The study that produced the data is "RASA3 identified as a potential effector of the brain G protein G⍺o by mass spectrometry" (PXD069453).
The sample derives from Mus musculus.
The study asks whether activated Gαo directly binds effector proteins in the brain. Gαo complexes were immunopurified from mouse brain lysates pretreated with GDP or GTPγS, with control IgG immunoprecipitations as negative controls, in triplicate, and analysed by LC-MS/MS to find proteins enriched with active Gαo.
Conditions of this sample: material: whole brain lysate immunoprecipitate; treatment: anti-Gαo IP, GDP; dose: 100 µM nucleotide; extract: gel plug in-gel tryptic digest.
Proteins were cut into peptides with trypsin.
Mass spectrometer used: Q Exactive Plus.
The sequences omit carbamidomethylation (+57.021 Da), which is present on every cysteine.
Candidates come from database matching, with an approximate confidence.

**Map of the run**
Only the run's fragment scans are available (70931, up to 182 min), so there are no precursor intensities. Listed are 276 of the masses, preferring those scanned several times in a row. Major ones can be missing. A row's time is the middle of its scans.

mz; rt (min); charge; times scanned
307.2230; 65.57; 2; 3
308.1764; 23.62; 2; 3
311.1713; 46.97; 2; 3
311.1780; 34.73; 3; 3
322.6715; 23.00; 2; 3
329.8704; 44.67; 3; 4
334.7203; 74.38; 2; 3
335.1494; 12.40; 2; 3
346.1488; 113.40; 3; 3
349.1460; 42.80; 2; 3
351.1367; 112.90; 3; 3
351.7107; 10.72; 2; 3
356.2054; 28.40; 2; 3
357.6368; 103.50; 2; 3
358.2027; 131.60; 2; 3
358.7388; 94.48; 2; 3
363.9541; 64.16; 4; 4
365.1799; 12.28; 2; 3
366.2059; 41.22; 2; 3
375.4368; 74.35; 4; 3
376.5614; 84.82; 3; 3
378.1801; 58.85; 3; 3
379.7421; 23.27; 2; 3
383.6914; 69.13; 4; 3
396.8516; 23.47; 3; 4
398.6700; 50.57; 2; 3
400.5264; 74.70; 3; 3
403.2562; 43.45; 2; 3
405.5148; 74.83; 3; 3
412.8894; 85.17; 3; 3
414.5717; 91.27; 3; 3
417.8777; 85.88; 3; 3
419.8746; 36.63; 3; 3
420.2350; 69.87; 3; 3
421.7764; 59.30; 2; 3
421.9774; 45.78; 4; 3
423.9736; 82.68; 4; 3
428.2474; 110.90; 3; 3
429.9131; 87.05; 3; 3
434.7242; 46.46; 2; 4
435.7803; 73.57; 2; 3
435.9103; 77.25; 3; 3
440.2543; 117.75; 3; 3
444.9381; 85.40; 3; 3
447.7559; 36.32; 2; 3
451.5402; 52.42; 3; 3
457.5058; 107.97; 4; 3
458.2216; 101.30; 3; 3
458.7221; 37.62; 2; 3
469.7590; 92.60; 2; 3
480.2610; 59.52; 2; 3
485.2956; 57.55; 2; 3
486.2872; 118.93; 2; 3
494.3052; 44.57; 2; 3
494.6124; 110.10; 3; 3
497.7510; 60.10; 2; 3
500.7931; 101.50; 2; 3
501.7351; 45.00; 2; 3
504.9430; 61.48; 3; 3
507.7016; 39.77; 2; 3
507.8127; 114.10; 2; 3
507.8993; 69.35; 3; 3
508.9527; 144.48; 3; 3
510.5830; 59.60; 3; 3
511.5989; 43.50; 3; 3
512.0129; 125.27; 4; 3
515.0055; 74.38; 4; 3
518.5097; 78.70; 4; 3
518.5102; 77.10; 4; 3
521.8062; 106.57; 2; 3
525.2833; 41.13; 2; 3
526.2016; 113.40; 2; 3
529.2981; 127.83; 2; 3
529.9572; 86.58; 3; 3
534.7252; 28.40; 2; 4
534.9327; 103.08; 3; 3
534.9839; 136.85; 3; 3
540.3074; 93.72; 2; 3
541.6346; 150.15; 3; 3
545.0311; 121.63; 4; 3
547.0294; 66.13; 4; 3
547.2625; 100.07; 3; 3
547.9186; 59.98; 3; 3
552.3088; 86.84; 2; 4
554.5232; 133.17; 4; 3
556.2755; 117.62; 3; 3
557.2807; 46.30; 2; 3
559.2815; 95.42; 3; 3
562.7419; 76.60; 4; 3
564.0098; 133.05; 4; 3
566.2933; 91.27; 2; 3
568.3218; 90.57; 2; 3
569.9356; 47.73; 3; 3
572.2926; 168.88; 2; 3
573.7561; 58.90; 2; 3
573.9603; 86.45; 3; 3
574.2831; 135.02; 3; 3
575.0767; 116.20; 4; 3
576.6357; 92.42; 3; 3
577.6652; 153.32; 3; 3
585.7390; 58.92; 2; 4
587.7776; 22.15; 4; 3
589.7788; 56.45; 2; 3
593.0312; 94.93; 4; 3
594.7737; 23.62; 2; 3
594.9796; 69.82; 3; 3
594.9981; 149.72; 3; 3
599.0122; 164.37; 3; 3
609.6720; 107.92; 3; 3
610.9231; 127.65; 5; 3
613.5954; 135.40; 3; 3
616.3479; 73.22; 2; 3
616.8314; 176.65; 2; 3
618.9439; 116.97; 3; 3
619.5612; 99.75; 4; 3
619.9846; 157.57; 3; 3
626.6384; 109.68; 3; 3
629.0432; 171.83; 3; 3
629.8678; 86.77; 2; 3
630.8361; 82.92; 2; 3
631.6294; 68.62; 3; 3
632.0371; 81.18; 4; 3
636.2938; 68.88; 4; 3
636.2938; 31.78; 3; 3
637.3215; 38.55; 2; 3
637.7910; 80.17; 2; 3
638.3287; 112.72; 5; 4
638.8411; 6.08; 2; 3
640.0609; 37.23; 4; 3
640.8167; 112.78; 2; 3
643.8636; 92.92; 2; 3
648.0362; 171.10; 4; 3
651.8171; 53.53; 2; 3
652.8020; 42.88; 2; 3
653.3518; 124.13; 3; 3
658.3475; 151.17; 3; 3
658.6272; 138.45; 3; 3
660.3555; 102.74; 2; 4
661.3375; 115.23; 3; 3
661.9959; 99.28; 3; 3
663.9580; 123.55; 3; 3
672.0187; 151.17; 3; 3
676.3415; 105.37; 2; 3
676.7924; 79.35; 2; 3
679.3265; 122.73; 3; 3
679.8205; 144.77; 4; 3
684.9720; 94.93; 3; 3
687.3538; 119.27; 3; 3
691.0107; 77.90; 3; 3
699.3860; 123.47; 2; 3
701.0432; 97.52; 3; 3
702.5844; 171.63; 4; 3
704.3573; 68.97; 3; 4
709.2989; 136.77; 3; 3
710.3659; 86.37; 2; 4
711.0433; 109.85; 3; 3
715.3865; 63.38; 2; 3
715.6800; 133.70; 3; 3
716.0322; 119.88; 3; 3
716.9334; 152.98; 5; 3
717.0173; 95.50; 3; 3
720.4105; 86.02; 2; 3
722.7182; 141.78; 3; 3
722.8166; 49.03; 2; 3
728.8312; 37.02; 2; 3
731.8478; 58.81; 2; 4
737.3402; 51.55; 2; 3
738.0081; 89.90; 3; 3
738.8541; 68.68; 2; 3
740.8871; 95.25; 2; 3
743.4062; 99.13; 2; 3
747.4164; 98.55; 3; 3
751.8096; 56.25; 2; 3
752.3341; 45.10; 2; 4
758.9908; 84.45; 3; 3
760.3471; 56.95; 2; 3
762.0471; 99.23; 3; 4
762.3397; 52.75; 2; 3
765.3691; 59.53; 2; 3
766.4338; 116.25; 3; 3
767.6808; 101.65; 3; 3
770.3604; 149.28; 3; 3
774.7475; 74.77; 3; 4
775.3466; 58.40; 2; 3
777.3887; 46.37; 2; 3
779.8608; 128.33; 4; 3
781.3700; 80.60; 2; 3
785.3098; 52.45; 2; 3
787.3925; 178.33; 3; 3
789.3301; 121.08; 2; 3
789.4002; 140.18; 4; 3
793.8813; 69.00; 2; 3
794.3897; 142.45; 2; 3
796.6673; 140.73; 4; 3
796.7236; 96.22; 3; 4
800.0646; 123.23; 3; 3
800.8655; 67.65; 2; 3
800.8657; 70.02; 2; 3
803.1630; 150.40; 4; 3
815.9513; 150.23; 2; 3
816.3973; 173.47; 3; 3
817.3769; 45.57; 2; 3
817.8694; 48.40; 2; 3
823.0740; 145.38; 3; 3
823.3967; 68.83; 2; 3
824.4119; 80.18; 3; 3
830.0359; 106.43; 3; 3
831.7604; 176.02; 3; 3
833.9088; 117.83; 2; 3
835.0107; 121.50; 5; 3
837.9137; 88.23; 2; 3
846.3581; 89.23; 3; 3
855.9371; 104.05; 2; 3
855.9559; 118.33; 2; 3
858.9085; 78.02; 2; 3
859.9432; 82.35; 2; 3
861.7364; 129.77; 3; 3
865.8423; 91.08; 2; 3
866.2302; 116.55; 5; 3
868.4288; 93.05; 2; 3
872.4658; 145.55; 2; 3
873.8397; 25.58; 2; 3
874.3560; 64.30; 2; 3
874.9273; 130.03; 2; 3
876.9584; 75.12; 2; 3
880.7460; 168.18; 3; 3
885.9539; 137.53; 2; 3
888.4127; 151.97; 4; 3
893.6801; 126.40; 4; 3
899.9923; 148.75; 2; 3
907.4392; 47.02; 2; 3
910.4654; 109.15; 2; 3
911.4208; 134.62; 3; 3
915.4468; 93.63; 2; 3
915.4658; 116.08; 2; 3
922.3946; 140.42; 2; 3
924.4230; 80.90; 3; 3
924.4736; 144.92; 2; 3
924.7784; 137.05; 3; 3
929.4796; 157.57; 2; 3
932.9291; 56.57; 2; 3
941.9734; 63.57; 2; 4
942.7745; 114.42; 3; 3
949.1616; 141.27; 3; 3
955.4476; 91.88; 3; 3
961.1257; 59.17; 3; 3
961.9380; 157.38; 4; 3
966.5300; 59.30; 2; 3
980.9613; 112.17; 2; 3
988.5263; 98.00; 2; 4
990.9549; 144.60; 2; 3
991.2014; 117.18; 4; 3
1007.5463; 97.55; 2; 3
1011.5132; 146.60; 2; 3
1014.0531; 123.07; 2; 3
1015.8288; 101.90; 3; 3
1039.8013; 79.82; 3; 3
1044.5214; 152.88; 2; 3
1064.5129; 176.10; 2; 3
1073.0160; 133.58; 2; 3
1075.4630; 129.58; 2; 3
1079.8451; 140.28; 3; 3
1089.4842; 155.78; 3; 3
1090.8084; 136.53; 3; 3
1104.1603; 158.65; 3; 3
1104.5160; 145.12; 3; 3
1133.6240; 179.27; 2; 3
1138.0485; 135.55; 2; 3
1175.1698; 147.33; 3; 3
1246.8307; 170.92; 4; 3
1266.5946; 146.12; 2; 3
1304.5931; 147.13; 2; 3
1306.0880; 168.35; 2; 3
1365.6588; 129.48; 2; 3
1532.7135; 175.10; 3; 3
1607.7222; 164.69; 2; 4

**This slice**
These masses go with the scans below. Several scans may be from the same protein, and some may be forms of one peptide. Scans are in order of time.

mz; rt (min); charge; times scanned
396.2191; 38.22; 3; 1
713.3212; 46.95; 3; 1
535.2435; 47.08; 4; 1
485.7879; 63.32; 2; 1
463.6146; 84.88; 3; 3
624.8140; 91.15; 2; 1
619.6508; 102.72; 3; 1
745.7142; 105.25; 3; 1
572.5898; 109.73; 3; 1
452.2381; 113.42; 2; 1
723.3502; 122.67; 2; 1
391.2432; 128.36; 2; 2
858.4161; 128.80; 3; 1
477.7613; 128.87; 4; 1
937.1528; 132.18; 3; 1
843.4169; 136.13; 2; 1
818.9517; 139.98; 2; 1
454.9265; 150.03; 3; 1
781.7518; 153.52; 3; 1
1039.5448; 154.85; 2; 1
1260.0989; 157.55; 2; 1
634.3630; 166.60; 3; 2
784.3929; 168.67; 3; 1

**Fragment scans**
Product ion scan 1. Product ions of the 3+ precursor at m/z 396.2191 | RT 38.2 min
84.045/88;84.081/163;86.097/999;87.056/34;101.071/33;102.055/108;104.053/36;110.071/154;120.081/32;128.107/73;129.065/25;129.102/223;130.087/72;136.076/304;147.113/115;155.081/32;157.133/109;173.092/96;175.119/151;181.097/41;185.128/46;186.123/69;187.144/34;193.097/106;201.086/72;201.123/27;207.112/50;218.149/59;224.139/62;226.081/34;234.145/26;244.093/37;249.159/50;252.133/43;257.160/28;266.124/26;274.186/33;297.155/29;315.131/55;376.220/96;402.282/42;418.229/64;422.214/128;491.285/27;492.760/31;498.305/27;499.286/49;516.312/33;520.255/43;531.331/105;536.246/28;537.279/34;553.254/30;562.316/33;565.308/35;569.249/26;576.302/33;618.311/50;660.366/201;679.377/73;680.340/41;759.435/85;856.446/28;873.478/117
Possible identities:
1. IAENVEEVKR - 98%
Source protein: Syntaxin-1A (Stx1a, O35526)
Peak labels:
84.045	imm(E-H2O)
84.081	imm(K-NH3)
86.097	imm(L/I)
87.056	imm(N)
102.055	imm(E)
157.133	a2
175.119	y1
185.128	b2
257.160	y4-H2O++
315.131	int(AEN)
402.282	y3
492.760	y8-H2O++
537.279	y9++
660.366	y5
759.435	y6
856.446	y7-NH3
873.478	y7

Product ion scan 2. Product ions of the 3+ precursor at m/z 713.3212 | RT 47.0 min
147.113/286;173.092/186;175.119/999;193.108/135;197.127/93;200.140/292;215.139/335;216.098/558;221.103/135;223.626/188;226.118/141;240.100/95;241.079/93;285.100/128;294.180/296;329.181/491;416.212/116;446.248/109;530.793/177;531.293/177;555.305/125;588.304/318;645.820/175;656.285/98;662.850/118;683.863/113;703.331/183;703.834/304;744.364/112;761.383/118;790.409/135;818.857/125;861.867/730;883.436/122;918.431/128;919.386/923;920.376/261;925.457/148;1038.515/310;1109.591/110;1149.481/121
Possible identities:
1. TAKDSDDDDDVTVTVDRDR - 99%
Source protein: Syntaxin-1A (Stx1a, O35526)
Peak labels:
173.092	b2
175.119	y1
200.140	int(AK)
223.626	y3++
416.212	b4
446.248	y3
530.793	y9++
531.293	y9++ iso1
588.304	y10++
645.820	y11++
703.331	y12++
703.834	y12++ iso1
744.364	y6-NH3
761.383	y6
861.867	y15++
919.386	y16++

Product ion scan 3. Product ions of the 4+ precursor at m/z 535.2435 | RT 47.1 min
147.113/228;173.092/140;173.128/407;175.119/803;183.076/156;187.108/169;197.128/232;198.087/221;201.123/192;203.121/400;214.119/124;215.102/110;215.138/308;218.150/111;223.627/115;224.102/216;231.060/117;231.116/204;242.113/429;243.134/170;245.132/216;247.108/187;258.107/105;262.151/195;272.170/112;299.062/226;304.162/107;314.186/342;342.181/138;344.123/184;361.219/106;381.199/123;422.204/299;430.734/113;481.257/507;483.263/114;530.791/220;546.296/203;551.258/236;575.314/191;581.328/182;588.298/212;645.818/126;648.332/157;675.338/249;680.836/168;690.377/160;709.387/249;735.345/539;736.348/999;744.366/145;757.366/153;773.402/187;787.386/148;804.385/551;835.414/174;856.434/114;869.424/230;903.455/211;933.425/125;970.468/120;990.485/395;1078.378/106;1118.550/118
Same neutral mass as scan 2, at another charge and at about the same time. Shared peaks include that scan's b2, y1, y3++, y9++, y10++ and y11++.
Possible identities:
1. TAKDSDDDDDVTVTVDRDR - 99%
Source protein: Syntaxin-1A (Stx1a, O35526)
Peak labels:
173.092	b2
175.119	y1
223.627	y3++
381.199	y6++
430.734	y7++
481.257	y8++
530.791	y9++
588.298	y10++
645.818	y11++
744.366	y6-NH3
1078.378	b10

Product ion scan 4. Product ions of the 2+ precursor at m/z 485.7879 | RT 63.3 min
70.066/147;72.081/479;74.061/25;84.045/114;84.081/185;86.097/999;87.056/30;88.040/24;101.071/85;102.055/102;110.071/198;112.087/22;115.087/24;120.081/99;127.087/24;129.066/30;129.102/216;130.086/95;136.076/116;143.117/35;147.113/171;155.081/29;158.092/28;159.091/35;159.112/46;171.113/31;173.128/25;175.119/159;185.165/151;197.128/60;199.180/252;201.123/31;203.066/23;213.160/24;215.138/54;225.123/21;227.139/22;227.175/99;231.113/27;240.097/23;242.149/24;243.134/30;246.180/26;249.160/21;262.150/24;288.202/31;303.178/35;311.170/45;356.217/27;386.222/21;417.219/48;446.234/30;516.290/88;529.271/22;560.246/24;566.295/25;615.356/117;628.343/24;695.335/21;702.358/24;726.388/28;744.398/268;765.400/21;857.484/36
Possible identities:
1. LLEVVNQR - 99%
Source protein: [F-actin]-monooxygenase MICAL1 (Mical1, Q8VDP3)
Peak labels:
72.081	imm(V)
84.045	imm(E-H2O)
86.097	imm(L/I)
87.056	imm(N)
101.071	imm(Q)
102.055	imm(E)
112.087	imm(R-NH3)
158.092	y1-NH3
175.119	y1
199.180	a2
215.138	int(LE-CO)
225.123	int(LE-H2O)
227.175	b2
243.134	int(LE)
303.178	y2
356.217	b3
417.219	y3
516.290	y4
615.356	y5
726.388	y6-H2O
744.398	y6
857.484	y7

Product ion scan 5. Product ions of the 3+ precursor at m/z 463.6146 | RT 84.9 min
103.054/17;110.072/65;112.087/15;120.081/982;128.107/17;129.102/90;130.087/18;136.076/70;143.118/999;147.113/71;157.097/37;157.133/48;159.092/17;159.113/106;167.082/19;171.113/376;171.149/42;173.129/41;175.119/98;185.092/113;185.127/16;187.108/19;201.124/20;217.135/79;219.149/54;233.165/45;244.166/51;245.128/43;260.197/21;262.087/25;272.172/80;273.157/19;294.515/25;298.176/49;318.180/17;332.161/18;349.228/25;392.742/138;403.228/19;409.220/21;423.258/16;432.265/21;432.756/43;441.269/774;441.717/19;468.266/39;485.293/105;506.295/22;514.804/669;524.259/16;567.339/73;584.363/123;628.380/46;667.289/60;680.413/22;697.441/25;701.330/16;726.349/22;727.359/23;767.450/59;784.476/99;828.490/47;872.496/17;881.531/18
Possible identities: not identified

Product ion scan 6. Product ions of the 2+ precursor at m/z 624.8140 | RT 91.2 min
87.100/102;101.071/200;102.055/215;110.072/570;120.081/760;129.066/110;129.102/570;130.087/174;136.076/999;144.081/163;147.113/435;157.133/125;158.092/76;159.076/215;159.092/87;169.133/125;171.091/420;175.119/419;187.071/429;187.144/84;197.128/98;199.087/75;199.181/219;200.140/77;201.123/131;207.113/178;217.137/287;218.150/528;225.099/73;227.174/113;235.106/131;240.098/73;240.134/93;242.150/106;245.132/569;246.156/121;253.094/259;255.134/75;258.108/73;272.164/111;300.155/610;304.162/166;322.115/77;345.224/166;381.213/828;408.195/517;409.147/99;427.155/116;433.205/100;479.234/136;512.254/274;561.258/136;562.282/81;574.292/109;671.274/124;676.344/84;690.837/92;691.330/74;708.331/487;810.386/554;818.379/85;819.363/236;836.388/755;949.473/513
Possible identities:
1. DALIQFQEER - 99%
Source protein: [F-actin]-monooxygenase MICAL1 (Mical1, Q8VDP3)
Peak labels:
101.071	imm(Q)
102.055	imm(E)
120.081	imm(F)
158.092	y1-NH3
159.076	a2
175.119	y1
187.071	b2
300.155	b3
304.162	y2
433.205	y3
561.258	y4
708.331	y5
818.379	y6-H2O
819.363	y6-NH3
836.388	y6
949.473	y7

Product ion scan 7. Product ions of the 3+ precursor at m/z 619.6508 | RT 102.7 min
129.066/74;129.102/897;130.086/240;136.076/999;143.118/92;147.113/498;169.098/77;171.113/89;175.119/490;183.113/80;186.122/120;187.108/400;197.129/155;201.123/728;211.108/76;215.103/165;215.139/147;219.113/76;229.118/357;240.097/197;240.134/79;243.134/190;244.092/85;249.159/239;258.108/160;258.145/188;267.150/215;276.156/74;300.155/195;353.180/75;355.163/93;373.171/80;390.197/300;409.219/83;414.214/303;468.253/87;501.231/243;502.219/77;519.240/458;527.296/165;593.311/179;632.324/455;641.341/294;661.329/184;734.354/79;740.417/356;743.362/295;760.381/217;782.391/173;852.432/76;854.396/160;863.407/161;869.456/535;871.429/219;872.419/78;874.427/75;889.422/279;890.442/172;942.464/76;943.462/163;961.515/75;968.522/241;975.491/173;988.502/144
Possible identities:
1. IYHLNVEVEQIENEK - 99%
Source protein: Guanylate cyclase soluble subunit alpha-2 (Gucy1a2, F8VQK3)
Peak labels:
129.102	y1-H2O
130.086	y1-NH3
136.076	imm(Y)
147.113	y1
201.123	int(VE-CO)
211.108	int(VE-H2O)
215.139	int(IE-CO)
229.118	int(VE)
240.097	int(EQ-H2O)
243.134	int(IE)
244.092	int(EN)
249.159	a2
258.108	int(EQ)
258.145	y2-H2O
276.156	y2
373.171	y3-NH3
390.197	y3
414.214	b3
501.231	y4-H2O
502.219	y4-NH3
519.240	y4
527.296	b4
632.324	y5
641.341	b5
740.417	b6
743.362	y6-NH3
760.381	y6
782.391	b13-H2O++
852.432	b7-NH3
869.456	b7
871.429	y7-H2O
872.419	y14++
889.422	y7
968.522	b8
988.502	y8

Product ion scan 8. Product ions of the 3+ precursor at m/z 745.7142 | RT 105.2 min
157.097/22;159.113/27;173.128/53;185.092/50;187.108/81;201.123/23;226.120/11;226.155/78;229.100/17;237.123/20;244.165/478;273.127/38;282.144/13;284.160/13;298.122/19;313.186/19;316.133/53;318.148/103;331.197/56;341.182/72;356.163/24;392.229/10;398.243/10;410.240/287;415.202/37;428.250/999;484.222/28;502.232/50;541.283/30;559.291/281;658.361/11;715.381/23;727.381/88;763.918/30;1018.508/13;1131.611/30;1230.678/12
Possible identities: unknown

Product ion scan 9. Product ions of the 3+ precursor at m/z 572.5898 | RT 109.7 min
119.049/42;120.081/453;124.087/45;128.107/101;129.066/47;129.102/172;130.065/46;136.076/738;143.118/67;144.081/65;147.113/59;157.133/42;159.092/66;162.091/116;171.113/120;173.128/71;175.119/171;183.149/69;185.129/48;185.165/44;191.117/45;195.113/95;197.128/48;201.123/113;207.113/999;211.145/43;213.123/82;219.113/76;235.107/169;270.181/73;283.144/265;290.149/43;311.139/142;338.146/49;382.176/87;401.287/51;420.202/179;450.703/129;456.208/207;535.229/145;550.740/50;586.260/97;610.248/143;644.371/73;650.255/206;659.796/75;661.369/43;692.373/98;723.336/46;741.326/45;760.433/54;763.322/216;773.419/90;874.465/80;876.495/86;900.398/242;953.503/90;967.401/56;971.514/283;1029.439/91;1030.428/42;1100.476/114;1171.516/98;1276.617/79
Possible identities:
1. SFYFAAEHLDDMNR - 99%
Source protein: Connector enhancer of kinase suppressor of ras 2 (Cnksr2, Q80YA9)
Peak labels:
120.081	imm(F)
136.076	imm(Y)
175.119	y1
191.117	int(FA-CO)
207.113	a2
219.113	int(FA)
235.107	b2
283.144	int(FY-CO)
290.149	int(FAA)
311.139	int(FY)
338.146	int(AEH)
382.176	y6++
420.202	y3
450.703	y7++
535.229	y4
550.740	y9++
586.260	y10++
650.255	y5
659.796	y11++
741.326	y12++
900.398	y7
1029.439	y8
1100.476	y9
1171.516	y10

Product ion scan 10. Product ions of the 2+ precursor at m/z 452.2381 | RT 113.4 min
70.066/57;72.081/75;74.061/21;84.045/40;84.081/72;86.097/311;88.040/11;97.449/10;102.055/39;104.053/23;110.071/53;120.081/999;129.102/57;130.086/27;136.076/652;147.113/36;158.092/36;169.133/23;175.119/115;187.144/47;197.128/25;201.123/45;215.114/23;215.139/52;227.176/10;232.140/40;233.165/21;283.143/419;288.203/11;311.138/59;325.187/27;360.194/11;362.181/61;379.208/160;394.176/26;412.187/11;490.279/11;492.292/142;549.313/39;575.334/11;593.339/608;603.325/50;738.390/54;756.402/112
Possible identities:
1. FYTLFGR - 99%
Source protein: Bifunctional glutamate/proline--tRNA ligase (Eprs1, Q8CGC7)
Peak labels:
74.061	imm(T)
86.097	imm(L/I)
120.081	imm(F)
136.076	imm(Y)
158.092	y1-NH3
175.119	y1
187.144	int(TL-CO)
197.128	int(TL-H2O)
215.114	y2-NH3
215.139	int(TL)
232.140	y2
283.143	a2
311.138	b2
362.181	y3-NH3
379.208	y3
394.176	b3-H2O
412.187	b3
492.292	y4
575.334	y5-H2O
593.339	y5
738.390	y6-H2O
756.402	y6

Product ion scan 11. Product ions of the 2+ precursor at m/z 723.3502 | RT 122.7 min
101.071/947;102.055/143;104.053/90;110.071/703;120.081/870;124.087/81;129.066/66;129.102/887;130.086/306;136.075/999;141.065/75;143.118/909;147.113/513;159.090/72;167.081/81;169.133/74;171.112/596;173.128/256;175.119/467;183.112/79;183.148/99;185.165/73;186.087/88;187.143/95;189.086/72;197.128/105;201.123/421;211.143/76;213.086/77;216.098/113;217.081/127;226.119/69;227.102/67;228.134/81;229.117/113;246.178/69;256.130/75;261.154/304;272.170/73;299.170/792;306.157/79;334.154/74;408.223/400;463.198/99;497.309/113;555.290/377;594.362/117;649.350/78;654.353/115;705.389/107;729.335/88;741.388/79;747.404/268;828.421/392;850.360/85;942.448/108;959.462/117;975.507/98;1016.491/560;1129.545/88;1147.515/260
Possible identities:
1. AVQMGMSSVFFNK - 99%
Source protein: Cytosolic 10-formyltetrahydrofolate dehydrogenase (Aldh1l1, Q8R0Y6)
Peak labels:
101.071	imm(Q)
104.053	imm(M)
120.081	imm(F)
129.102	y1-H2O
130.086	y1-NH3
143.118	a2
147.113	y1
171.112	b2
228.134	int(VQ)
261.154	y2
299.170	b3
408.223	y3
555.290	y4
654.353	y5
741.388	y6
828.421	y7
959.462	y8
1016.491	y9
1147.515	y10

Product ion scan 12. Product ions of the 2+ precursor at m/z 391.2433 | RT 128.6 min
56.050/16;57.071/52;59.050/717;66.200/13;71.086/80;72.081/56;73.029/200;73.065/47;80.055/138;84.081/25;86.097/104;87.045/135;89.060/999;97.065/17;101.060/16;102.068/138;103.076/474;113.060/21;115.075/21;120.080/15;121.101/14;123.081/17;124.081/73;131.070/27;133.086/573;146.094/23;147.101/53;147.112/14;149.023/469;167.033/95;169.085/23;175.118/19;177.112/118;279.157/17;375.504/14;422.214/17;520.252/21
Possible identities: unassigned

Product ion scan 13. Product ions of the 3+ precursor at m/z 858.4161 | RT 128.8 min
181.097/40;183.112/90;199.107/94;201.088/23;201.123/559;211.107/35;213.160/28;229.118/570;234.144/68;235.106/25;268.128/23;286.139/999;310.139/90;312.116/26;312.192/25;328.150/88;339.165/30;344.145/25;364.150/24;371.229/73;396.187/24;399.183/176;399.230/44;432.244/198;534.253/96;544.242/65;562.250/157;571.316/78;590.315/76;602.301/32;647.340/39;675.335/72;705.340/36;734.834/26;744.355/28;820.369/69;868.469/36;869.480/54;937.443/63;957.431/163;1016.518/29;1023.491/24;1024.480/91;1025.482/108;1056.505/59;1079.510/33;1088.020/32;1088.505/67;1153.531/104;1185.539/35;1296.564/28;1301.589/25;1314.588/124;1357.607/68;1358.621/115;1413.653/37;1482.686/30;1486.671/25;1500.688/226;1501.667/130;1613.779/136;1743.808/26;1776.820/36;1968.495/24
Possible identities:
1. DLGLPTEAYISVEEVHDDGTPTSK - 99%
Source protein: 26S proteasome non-ATPase regulatory subunit 7 (Psmd7, P26516)
Peak labels:
181.097	int(PT-H2O)
199.107	int(PT)
201.088	int(EA)
201.123	a2
211.107	b2-H2O
229.118	b2
234.144	y2
235.106	int(AY)
268.128	b3-H2O
286.139	b3
310.139	int(PTE-H2O)
312.192	int(LPT)
328.150	int(PTE)
364.150	int(EAY)
371.229	a4
399.230	b4
432.244	y4
562.250	int(PTEAY)
590.315	y6
675.335	int(PTEAYI)
705.340	y7
820.369	y8
957.431	y9
1056.505	y10
1079.510	y20-NH3++
1088.020	y20++
1185.539	y11
1296.564	y12-H2O
1314.588	y12
1413.653	y13
1482.686	y14-H2O
1500.688	y14
1613.779	y15
1776.820	y16

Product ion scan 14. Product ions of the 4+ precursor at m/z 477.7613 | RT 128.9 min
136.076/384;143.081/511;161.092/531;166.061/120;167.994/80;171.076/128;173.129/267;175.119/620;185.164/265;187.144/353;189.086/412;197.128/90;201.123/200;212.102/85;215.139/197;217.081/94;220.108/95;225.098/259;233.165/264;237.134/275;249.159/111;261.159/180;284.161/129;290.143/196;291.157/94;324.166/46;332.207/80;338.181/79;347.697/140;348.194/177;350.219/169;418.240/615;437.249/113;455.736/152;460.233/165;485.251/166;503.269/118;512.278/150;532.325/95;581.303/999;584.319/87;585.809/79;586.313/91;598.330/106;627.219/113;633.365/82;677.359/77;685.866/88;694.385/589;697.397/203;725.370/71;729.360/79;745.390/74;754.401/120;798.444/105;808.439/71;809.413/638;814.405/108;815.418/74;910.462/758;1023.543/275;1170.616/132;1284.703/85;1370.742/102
Possible identities:
1. STLVHSLFLTDLYKDR - 99%
Source protein: Septin-5 (Septin5, Q9Z2Q6)
Peak labels:
136.076	imm(Y)
161.092	a2
171.076	b2-H2O
173.129	int(SL-CO)
175.119	y1
187.144	int(TL-CO)
189.086	b2
197.128	int(TL-H2O)
201.123	int(SL)
215.139	int(TL)
217.081	int(TD)
225.098	int(HS)
233.165	int(LF-CO)
237.134	int(VH)
261.159	int(LF)
284.161	b3-H2O
290.143	y2
291.157	y4++
324.166	int(VHS)
338.181	int(HSL)
347.697	y5++
348.194	int(SLF)
350.219	int(LVH)
418.240	y3
437.249	int(LVHS)
455.736	y7++
485.251	int(HSLF)
503.269	y12+++
512.278	y8++
581.303	y4
585.809	y9++
586.313	y9++ iso1
677.359	y5-NH3
685.866	y11++
694.385	y5
745.390	y12-H2O++
754.401	y12++
809.413	y6
910.462	y7
1023.543	y8
1170.616	y9
1370.742	y11

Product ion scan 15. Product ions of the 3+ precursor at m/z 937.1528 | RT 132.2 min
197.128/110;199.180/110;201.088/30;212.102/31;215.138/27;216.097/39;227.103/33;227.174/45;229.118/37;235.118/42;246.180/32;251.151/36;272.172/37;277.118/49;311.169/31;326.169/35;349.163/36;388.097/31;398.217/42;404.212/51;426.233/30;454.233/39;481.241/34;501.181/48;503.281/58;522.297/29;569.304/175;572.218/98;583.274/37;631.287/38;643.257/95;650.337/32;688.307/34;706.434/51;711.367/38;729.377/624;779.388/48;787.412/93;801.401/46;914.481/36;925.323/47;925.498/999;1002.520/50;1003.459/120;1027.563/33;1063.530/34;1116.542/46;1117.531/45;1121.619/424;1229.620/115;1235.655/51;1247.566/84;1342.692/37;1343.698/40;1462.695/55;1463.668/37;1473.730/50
Possible identities:
1. LIPHNPNAGLSDLMTNPVPVPEVQEK - 90%
Source protein: Ryanodine receptor 2 (Ryr2, E9Q401)
Peak labels:
197.128	int(PV)
199.180	a2
212.102	int(NP)
216.097	int(TN)
227.103	int(PE)
227.174	b2
229.118	int(DL)
235.118	int(PH)
311.169	int(NPV)
326.169	int(VPE)
349.163	int(PHN)
404.212	y3
503.281	y4
711.367	y6-H2O
729.377	y6
779.388	b15-NH3++
914.481	b9
925.498	y8
1027.563	b10
1121.619	y10
1229.620	b12
1235.655	y11
1342.692	b13
1343.698	b13 iso1
1473.730	b14

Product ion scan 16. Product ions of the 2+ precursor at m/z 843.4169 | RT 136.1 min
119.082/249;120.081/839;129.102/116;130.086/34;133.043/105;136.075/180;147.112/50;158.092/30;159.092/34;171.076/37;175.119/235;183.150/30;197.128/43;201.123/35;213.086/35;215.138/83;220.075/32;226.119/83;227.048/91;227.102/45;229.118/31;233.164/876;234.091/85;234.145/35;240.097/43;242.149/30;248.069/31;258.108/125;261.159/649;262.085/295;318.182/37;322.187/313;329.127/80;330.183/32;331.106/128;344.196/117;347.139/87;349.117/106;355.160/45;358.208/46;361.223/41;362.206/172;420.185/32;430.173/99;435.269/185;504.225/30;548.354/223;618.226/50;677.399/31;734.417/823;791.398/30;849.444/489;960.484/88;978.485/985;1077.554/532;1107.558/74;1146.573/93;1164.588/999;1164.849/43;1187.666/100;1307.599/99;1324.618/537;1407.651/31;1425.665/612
Possible identities:
1. FLTCSVEDGELIFR - 99%
Source protein: Phytanoyl-CoA hydroxylase-interacting protein (Phyhip, Q8K0S0)
Peak labels:
120.081	imm(F)
133.043	imm(C(cam))
158.092	y1-NH3
175.119	y1
197.128	int(LT-H2O)
201.123	int(VE-CO)
215.138	int(LT)
220.075	int(CS-CO)
229.118	int(VE)
233.164	a2
234.091	int(TC-CO)
248.069	int(CS)
261.159	b2
262.085	int(TC)
322.187	y2
329.127	int(CSV-H2O)
331.106	int(TCS-H2O)
344.196	b3-H2O
347.139	int(CSV)
349.117	int(TCS)
362.206	b3
435.269	y3
504.225	b4-H2O
548.354	y4
677.399	y5
734.417	y6
849.444	y7
960.484	y8-H2O
978.485	y8
1077.554	y9
1146.573	y10-H2O
1164.588	y10
1307.599	y11-NH3
1324.618	y11
1407.651	y12-H2O
1425.665	y12

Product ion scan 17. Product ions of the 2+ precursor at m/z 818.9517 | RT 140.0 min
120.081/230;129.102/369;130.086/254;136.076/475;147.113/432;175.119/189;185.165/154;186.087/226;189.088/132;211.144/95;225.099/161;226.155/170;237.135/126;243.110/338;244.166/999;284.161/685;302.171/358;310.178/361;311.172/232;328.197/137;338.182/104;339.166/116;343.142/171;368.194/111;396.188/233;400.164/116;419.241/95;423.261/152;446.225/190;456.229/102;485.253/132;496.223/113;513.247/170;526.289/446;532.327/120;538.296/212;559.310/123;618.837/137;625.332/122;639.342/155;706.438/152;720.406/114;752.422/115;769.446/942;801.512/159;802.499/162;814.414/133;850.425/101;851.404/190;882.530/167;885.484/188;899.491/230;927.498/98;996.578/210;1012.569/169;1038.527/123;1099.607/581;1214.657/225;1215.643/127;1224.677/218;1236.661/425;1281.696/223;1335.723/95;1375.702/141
Compared with scan 14, the neutral mass is about 271.13 Da lighter. Recurring here: that scan's b2. Moved by the same mass: scan 14's y3 to 147.113 (y1 here), y4 to 310.178 (y2 here), y5 to 423.261 (y3 here), y7 to 639.342 (y5 here), y8 to 752.422 (y6 here).
Possible identities:
1. STLVHSLFLTDLYK - 99%
Source protein: Septin-5 (Septin5, Q9Z2Q6)
Peak labels:
120.081	imm(F)
129.102	y1-H2O
130.086	y1-NH3
136.076	imm(Y)
147.113	y1
189.088	b2
225.099	int(HS)
237.135	int(VH)
284.161	b3-H2O
302.171	b3
310.178	y2
338.182	int(HSL)
423.261	y3
485.253	int(HSLF)
538.296	b5
618.837	y10++
625.332	b6
639.342	y5
720.406	b7-H2O
752.422	y6
885.484	b8
899.491	y7
1012.569	y8
1099.607	b10
1214.657	b11
1236.661	y10
1335.723	y11

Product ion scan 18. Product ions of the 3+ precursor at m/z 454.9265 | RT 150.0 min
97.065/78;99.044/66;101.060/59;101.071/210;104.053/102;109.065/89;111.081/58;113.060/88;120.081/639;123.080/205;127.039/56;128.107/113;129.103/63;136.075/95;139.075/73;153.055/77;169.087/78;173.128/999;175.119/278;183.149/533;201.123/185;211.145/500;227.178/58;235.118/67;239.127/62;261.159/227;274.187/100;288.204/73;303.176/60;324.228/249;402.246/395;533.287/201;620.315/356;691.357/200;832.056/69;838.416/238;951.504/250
Possible identities:
1. TVPLLFASMVQR at M+1 - 99%
Source protein: Long-chain fatty acid transport protein 4 (Slc27a4, Q91VE0)
Peak labels:
101.071	imm(Q)
104.053	imm(M)
120.081	imm(F)
173.128	a2
175.119	y1
183.149	int(PL-CO)
201.123	b2
211.145	int(PL)
261.159	int(LF)
303.176	y2
324.228	int(PLL)
402.246	y3
533.287	y4
620.315	y5
691.357	y6
838.416	y7
951.504	y8

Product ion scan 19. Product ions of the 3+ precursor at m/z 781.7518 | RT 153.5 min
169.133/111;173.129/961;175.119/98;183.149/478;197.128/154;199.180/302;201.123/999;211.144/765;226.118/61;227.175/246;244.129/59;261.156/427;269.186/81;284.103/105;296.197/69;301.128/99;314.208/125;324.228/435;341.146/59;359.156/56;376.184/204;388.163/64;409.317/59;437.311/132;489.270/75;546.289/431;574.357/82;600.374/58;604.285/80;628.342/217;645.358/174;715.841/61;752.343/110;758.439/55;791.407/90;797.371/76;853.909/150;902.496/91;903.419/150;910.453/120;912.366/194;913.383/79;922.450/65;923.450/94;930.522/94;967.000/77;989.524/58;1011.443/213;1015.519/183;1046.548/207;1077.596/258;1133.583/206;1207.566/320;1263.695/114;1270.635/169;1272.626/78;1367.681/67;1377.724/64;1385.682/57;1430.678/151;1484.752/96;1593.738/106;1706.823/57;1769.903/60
Possible identities:
1. SLLPLILYCHSGSGSLVGIDNK - 99%
Source protein: Tsc22 domain family, member 4 (Tsc22d4, D3YZZ4)
Peak labels:
173.129	a2
183.149	int(LP-CO)
199.180	int(LL-CO)
201.123	b2
211.144	int(LP)
227.175	int(LL)
244.129	y2-NH3
261.156	y2
296.197	b3-H2O
314.208	b3
324.228	int(LLP)
359.156	y3-NH3
376.184	y3
437.311	int(LLPL)
489.270	y4
546.289	y5
600.374	int(PLILY)
645.358	y6
715.841	y14++
758.439	y7
797.371	y15++
853.909	y16++
902.496	y9
910.453	y17++
967.000	y18++
989.524	y10
1015.519	y19++
1046.548	y11
1133.583	y12
1270.635	y13
1430.678	y14
1593.738	y15
1706.823	y16

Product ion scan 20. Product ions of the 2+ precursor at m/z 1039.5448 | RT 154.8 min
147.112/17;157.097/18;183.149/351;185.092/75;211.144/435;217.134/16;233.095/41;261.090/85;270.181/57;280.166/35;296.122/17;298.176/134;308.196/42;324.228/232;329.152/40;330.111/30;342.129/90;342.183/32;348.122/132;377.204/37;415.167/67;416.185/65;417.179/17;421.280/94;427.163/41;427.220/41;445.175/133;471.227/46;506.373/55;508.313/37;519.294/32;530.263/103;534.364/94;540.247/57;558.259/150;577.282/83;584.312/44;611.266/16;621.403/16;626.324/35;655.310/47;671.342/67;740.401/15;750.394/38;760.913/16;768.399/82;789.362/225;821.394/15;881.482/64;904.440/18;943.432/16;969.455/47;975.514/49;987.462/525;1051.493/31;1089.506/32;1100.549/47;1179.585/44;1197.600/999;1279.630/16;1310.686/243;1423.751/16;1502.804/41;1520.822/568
Possible identities:
1. MESPIPILPLPTPDAETEK - 99%
Source protein: Septin-5 (Septin5, Q9Z2Q6)
Peak labels:
147.112	y1
157.097	int(SP-CO)
183.149	int(PI-CO)
185.092	int(SP)
211.144	int(PI)
233.095	a2
261.090	b2
280.166	int(SPI-H2O)
298.176	int(SPI)
308.196	int(PIP)
324.228	int(IPI)
330.111	b3-H2O
348.122	b3
377.204	y3
417.179	a4
421.280	int(PIPI)
427.163	b4-H2O
427.220	int(ESPI)
445.175	b4
530.263	a5
534.364	int(PIPIL)
540.247	b5-H2O
558.259	b5
577.282	y5
611.266	int(PTPDAE)
655.310	b6
740.401	a7
760.913	y14++
768.399	b7
789.362	y7
881.482	b8
969.455	y9-H2O
987.462	y9
1100.549	y10
1179.585	y11-H2O
1197.600	y11
1310.686	y12
1502.804	y14-H2O
1520.822	y14

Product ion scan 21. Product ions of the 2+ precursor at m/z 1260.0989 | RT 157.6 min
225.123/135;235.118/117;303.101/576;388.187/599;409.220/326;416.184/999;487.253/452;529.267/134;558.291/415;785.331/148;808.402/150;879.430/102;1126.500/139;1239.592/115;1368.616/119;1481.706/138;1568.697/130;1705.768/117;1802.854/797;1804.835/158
Possible identities:
1. [Acetyl]-MELLSTPHSIEINNITCDSFR - 99%
Source protein: Phytanoyl-CoA hydroxylase-interacting protein (Phyhip, Q8K0S0)
Peak labels:
235.118	int(PH)
303.101	b2
388.187	a3
409.220	y3
416.184	b3
529.267	b4
785.331	y6
1126.500	y9
1239.592	y10
1368.616	y11
1481.706	y12
1705.768	y14
1802.854	y15

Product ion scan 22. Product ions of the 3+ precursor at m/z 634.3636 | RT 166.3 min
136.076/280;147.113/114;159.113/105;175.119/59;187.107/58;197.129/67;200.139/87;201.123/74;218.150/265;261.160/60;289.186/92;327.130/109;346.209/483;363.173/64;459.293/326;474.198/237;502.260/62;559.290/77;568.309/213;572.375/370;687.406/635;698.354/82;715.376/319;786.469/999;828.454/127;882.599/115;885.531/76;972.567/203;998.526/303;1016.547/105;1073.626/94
Possible identities:
1. KLPNDFLTSVVDLIGAAK - 99%
Source protein: Connector enhancer of kinase suppressor of ras 2 (Cnksr2, Q80YA9)
Peak labels:
147.113	y1
159.113	int(SV-CO)
187.107	int(SV)
200.139	y2-H2O
201.123	y2-NH3
218.150	y2
261.160	int(FL)
289.186	y3
327.130	int(PND)
346.209	y4
459.293	y5
474.198	int(PNDF)
568.309	b5
572.375	y6
687.406	y7
698.354	b6-NH3
715.376	b6
786.469	y8
828.454	b7
885.531	y9
972.567	y10
998.526	b9-H2O
1016.547	b9
1073.626	y11

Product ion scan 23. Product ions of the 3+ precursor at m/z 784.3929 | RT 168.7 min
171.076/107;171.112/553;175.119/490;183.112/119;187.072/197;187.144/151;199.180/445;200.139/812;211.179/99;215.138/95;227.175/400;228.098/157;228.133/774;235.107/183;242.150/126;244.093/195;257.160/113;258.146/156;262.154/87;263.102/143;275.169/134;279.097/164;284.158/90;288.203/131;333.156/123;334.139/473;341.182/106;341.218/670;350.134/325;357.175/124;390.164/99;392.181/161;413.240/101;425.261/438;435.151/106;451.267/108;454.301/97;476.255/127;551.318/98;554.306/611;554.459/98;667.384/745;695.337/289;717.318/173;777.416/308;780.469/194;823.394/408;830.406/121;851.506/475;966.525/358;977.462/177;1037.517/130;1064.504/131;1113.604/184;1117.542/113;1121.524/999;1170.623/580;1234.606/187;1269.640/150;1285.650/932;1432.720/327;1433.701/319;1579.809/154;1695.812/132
Possible identities:
1. AVGSTLQDFFN[Deamidated]GFDALLEHIR - 99%
Source protein: Guanylate cyclase soluble subunit alpha-2 (Gucy1a2, F8VQK3)
Peak labels:
171.112	b2
175.119	y1
187.072	int(DA)
187.144	int(TL-CO)
199.180	int(LL-CO)
200.139	a3
215.138	int(TL)
227.175	int(LL)
228.133	b3
235.107	int(DF-CO)
242.150	int(LQ)
244.093	int(QD)
263.102	int(DF)
288.203	y2
334.139	int(FDA)
357.175	int(LQD)
413.240	int(DALL)
425.261	y3
435.151	int(N[Deamidated]GFD)
554.306	y4
667.384	y5
780.469	y6
851.506	y7
966.525	y8
1113.604	y9
1170.623	y10
1285.650	y11
1432.720	y12

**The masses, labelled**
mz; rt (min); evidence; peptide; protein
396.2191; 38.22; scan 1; IAENVEEVKR; Stx1a
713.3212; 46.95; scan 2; TAKDSDDDDDVTVTVDRDR; Stx1a
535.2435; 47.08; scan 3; TAKDSDDDDDVTVTVDRDR; Stx1a
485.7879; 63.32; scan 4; LLEVVNQR; Mical1
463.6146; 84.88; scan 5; unlabelled; -
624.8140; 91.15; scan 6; DALIQFQEER; Mical1
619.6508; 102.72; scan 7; IYHLNVEVEQIENEK; Gucy1a2
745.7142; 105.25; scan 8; unlabelled; -
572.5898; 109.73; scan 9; SFYFAAEHLDDMNR; Cnksr2
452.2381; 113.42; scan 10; FYTLFGR; Eprs1
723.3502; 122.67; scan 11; AVQMGMSSVFFNK; Aldh1l1
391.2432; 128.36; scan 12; unlabelled; -
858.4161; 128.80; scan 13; DLGLPTEAYISVEEVHDDGTPTSK; Psmd7
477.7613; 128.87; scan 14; STLVHSLFLTDLYKDR; Septin5
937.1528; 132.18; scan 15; LIPHNPNAGLSDLMTNPVPVPEVQEK; Ryr2
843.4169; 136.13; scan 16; FLTCSVEDGELIFR; Phyhip
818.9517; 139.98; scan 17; STLVHSLFLTDLYK; Septin5
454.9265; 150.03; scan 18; TVPLLFASMVQR at M+1; Slc27a4
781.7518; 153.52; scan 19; SLLPLILYCHSGSGSLVGIDNK; Tsc22d4
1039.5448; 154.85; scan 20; MESPIPILPLPTPDAETEK; Septin5
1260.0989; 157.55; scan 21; [Acetyl]-MELLSTPHSIEINNITCDSFR; Phyhip
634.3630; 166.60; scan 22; KLPNDFLTSVVDLIGAAK; Cnksr2
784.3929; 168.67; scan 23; AVGSTLQDFFN[Deamidated]GFDALLEHIR; Gucy1a2

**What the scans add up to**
- Scans 1, 2 and 3: 2 peptides of Syntaxin-1A (Stx1a, O35526). These scans cover residues 10-28 and 47-56 of its 288 residues.
- Scans 4 and 6: 2 peptides of [F-actin]-monooxygenase MICAL1 (Mical1, Q8VDP3). These scans cover residues 1024-1041 of its 1048 residues.
- Scans 7 and 23: 2 peptides of Guanylate cyclase soluble subunit alpha-2 (Gucy1a2, F8VQK3). These scans cover residues 189-209 and 259-273 of its 730 residues.
- Scans 9 and 22: 2 peptides of Connector enhancer of kinase suppressor of ras 2 (Cnksr2, Q80YA9). These scans cover residues 119-136 and 646-659 of its 1032 residues.
- Scans 14, 17 and 20: 3 peptides of Septin-5 (Septin5, Q9Z2Q6). These scans cover residues 58-73 and 325-343 of its 369 residues.
- Scans 16 and 21: 2 peptides of Phytanoyl-CoA hydroxylase-interacting protein (Phyhip, Q8K0S0). These scans cover residues 1-21 and 264-277 of its 330 residues.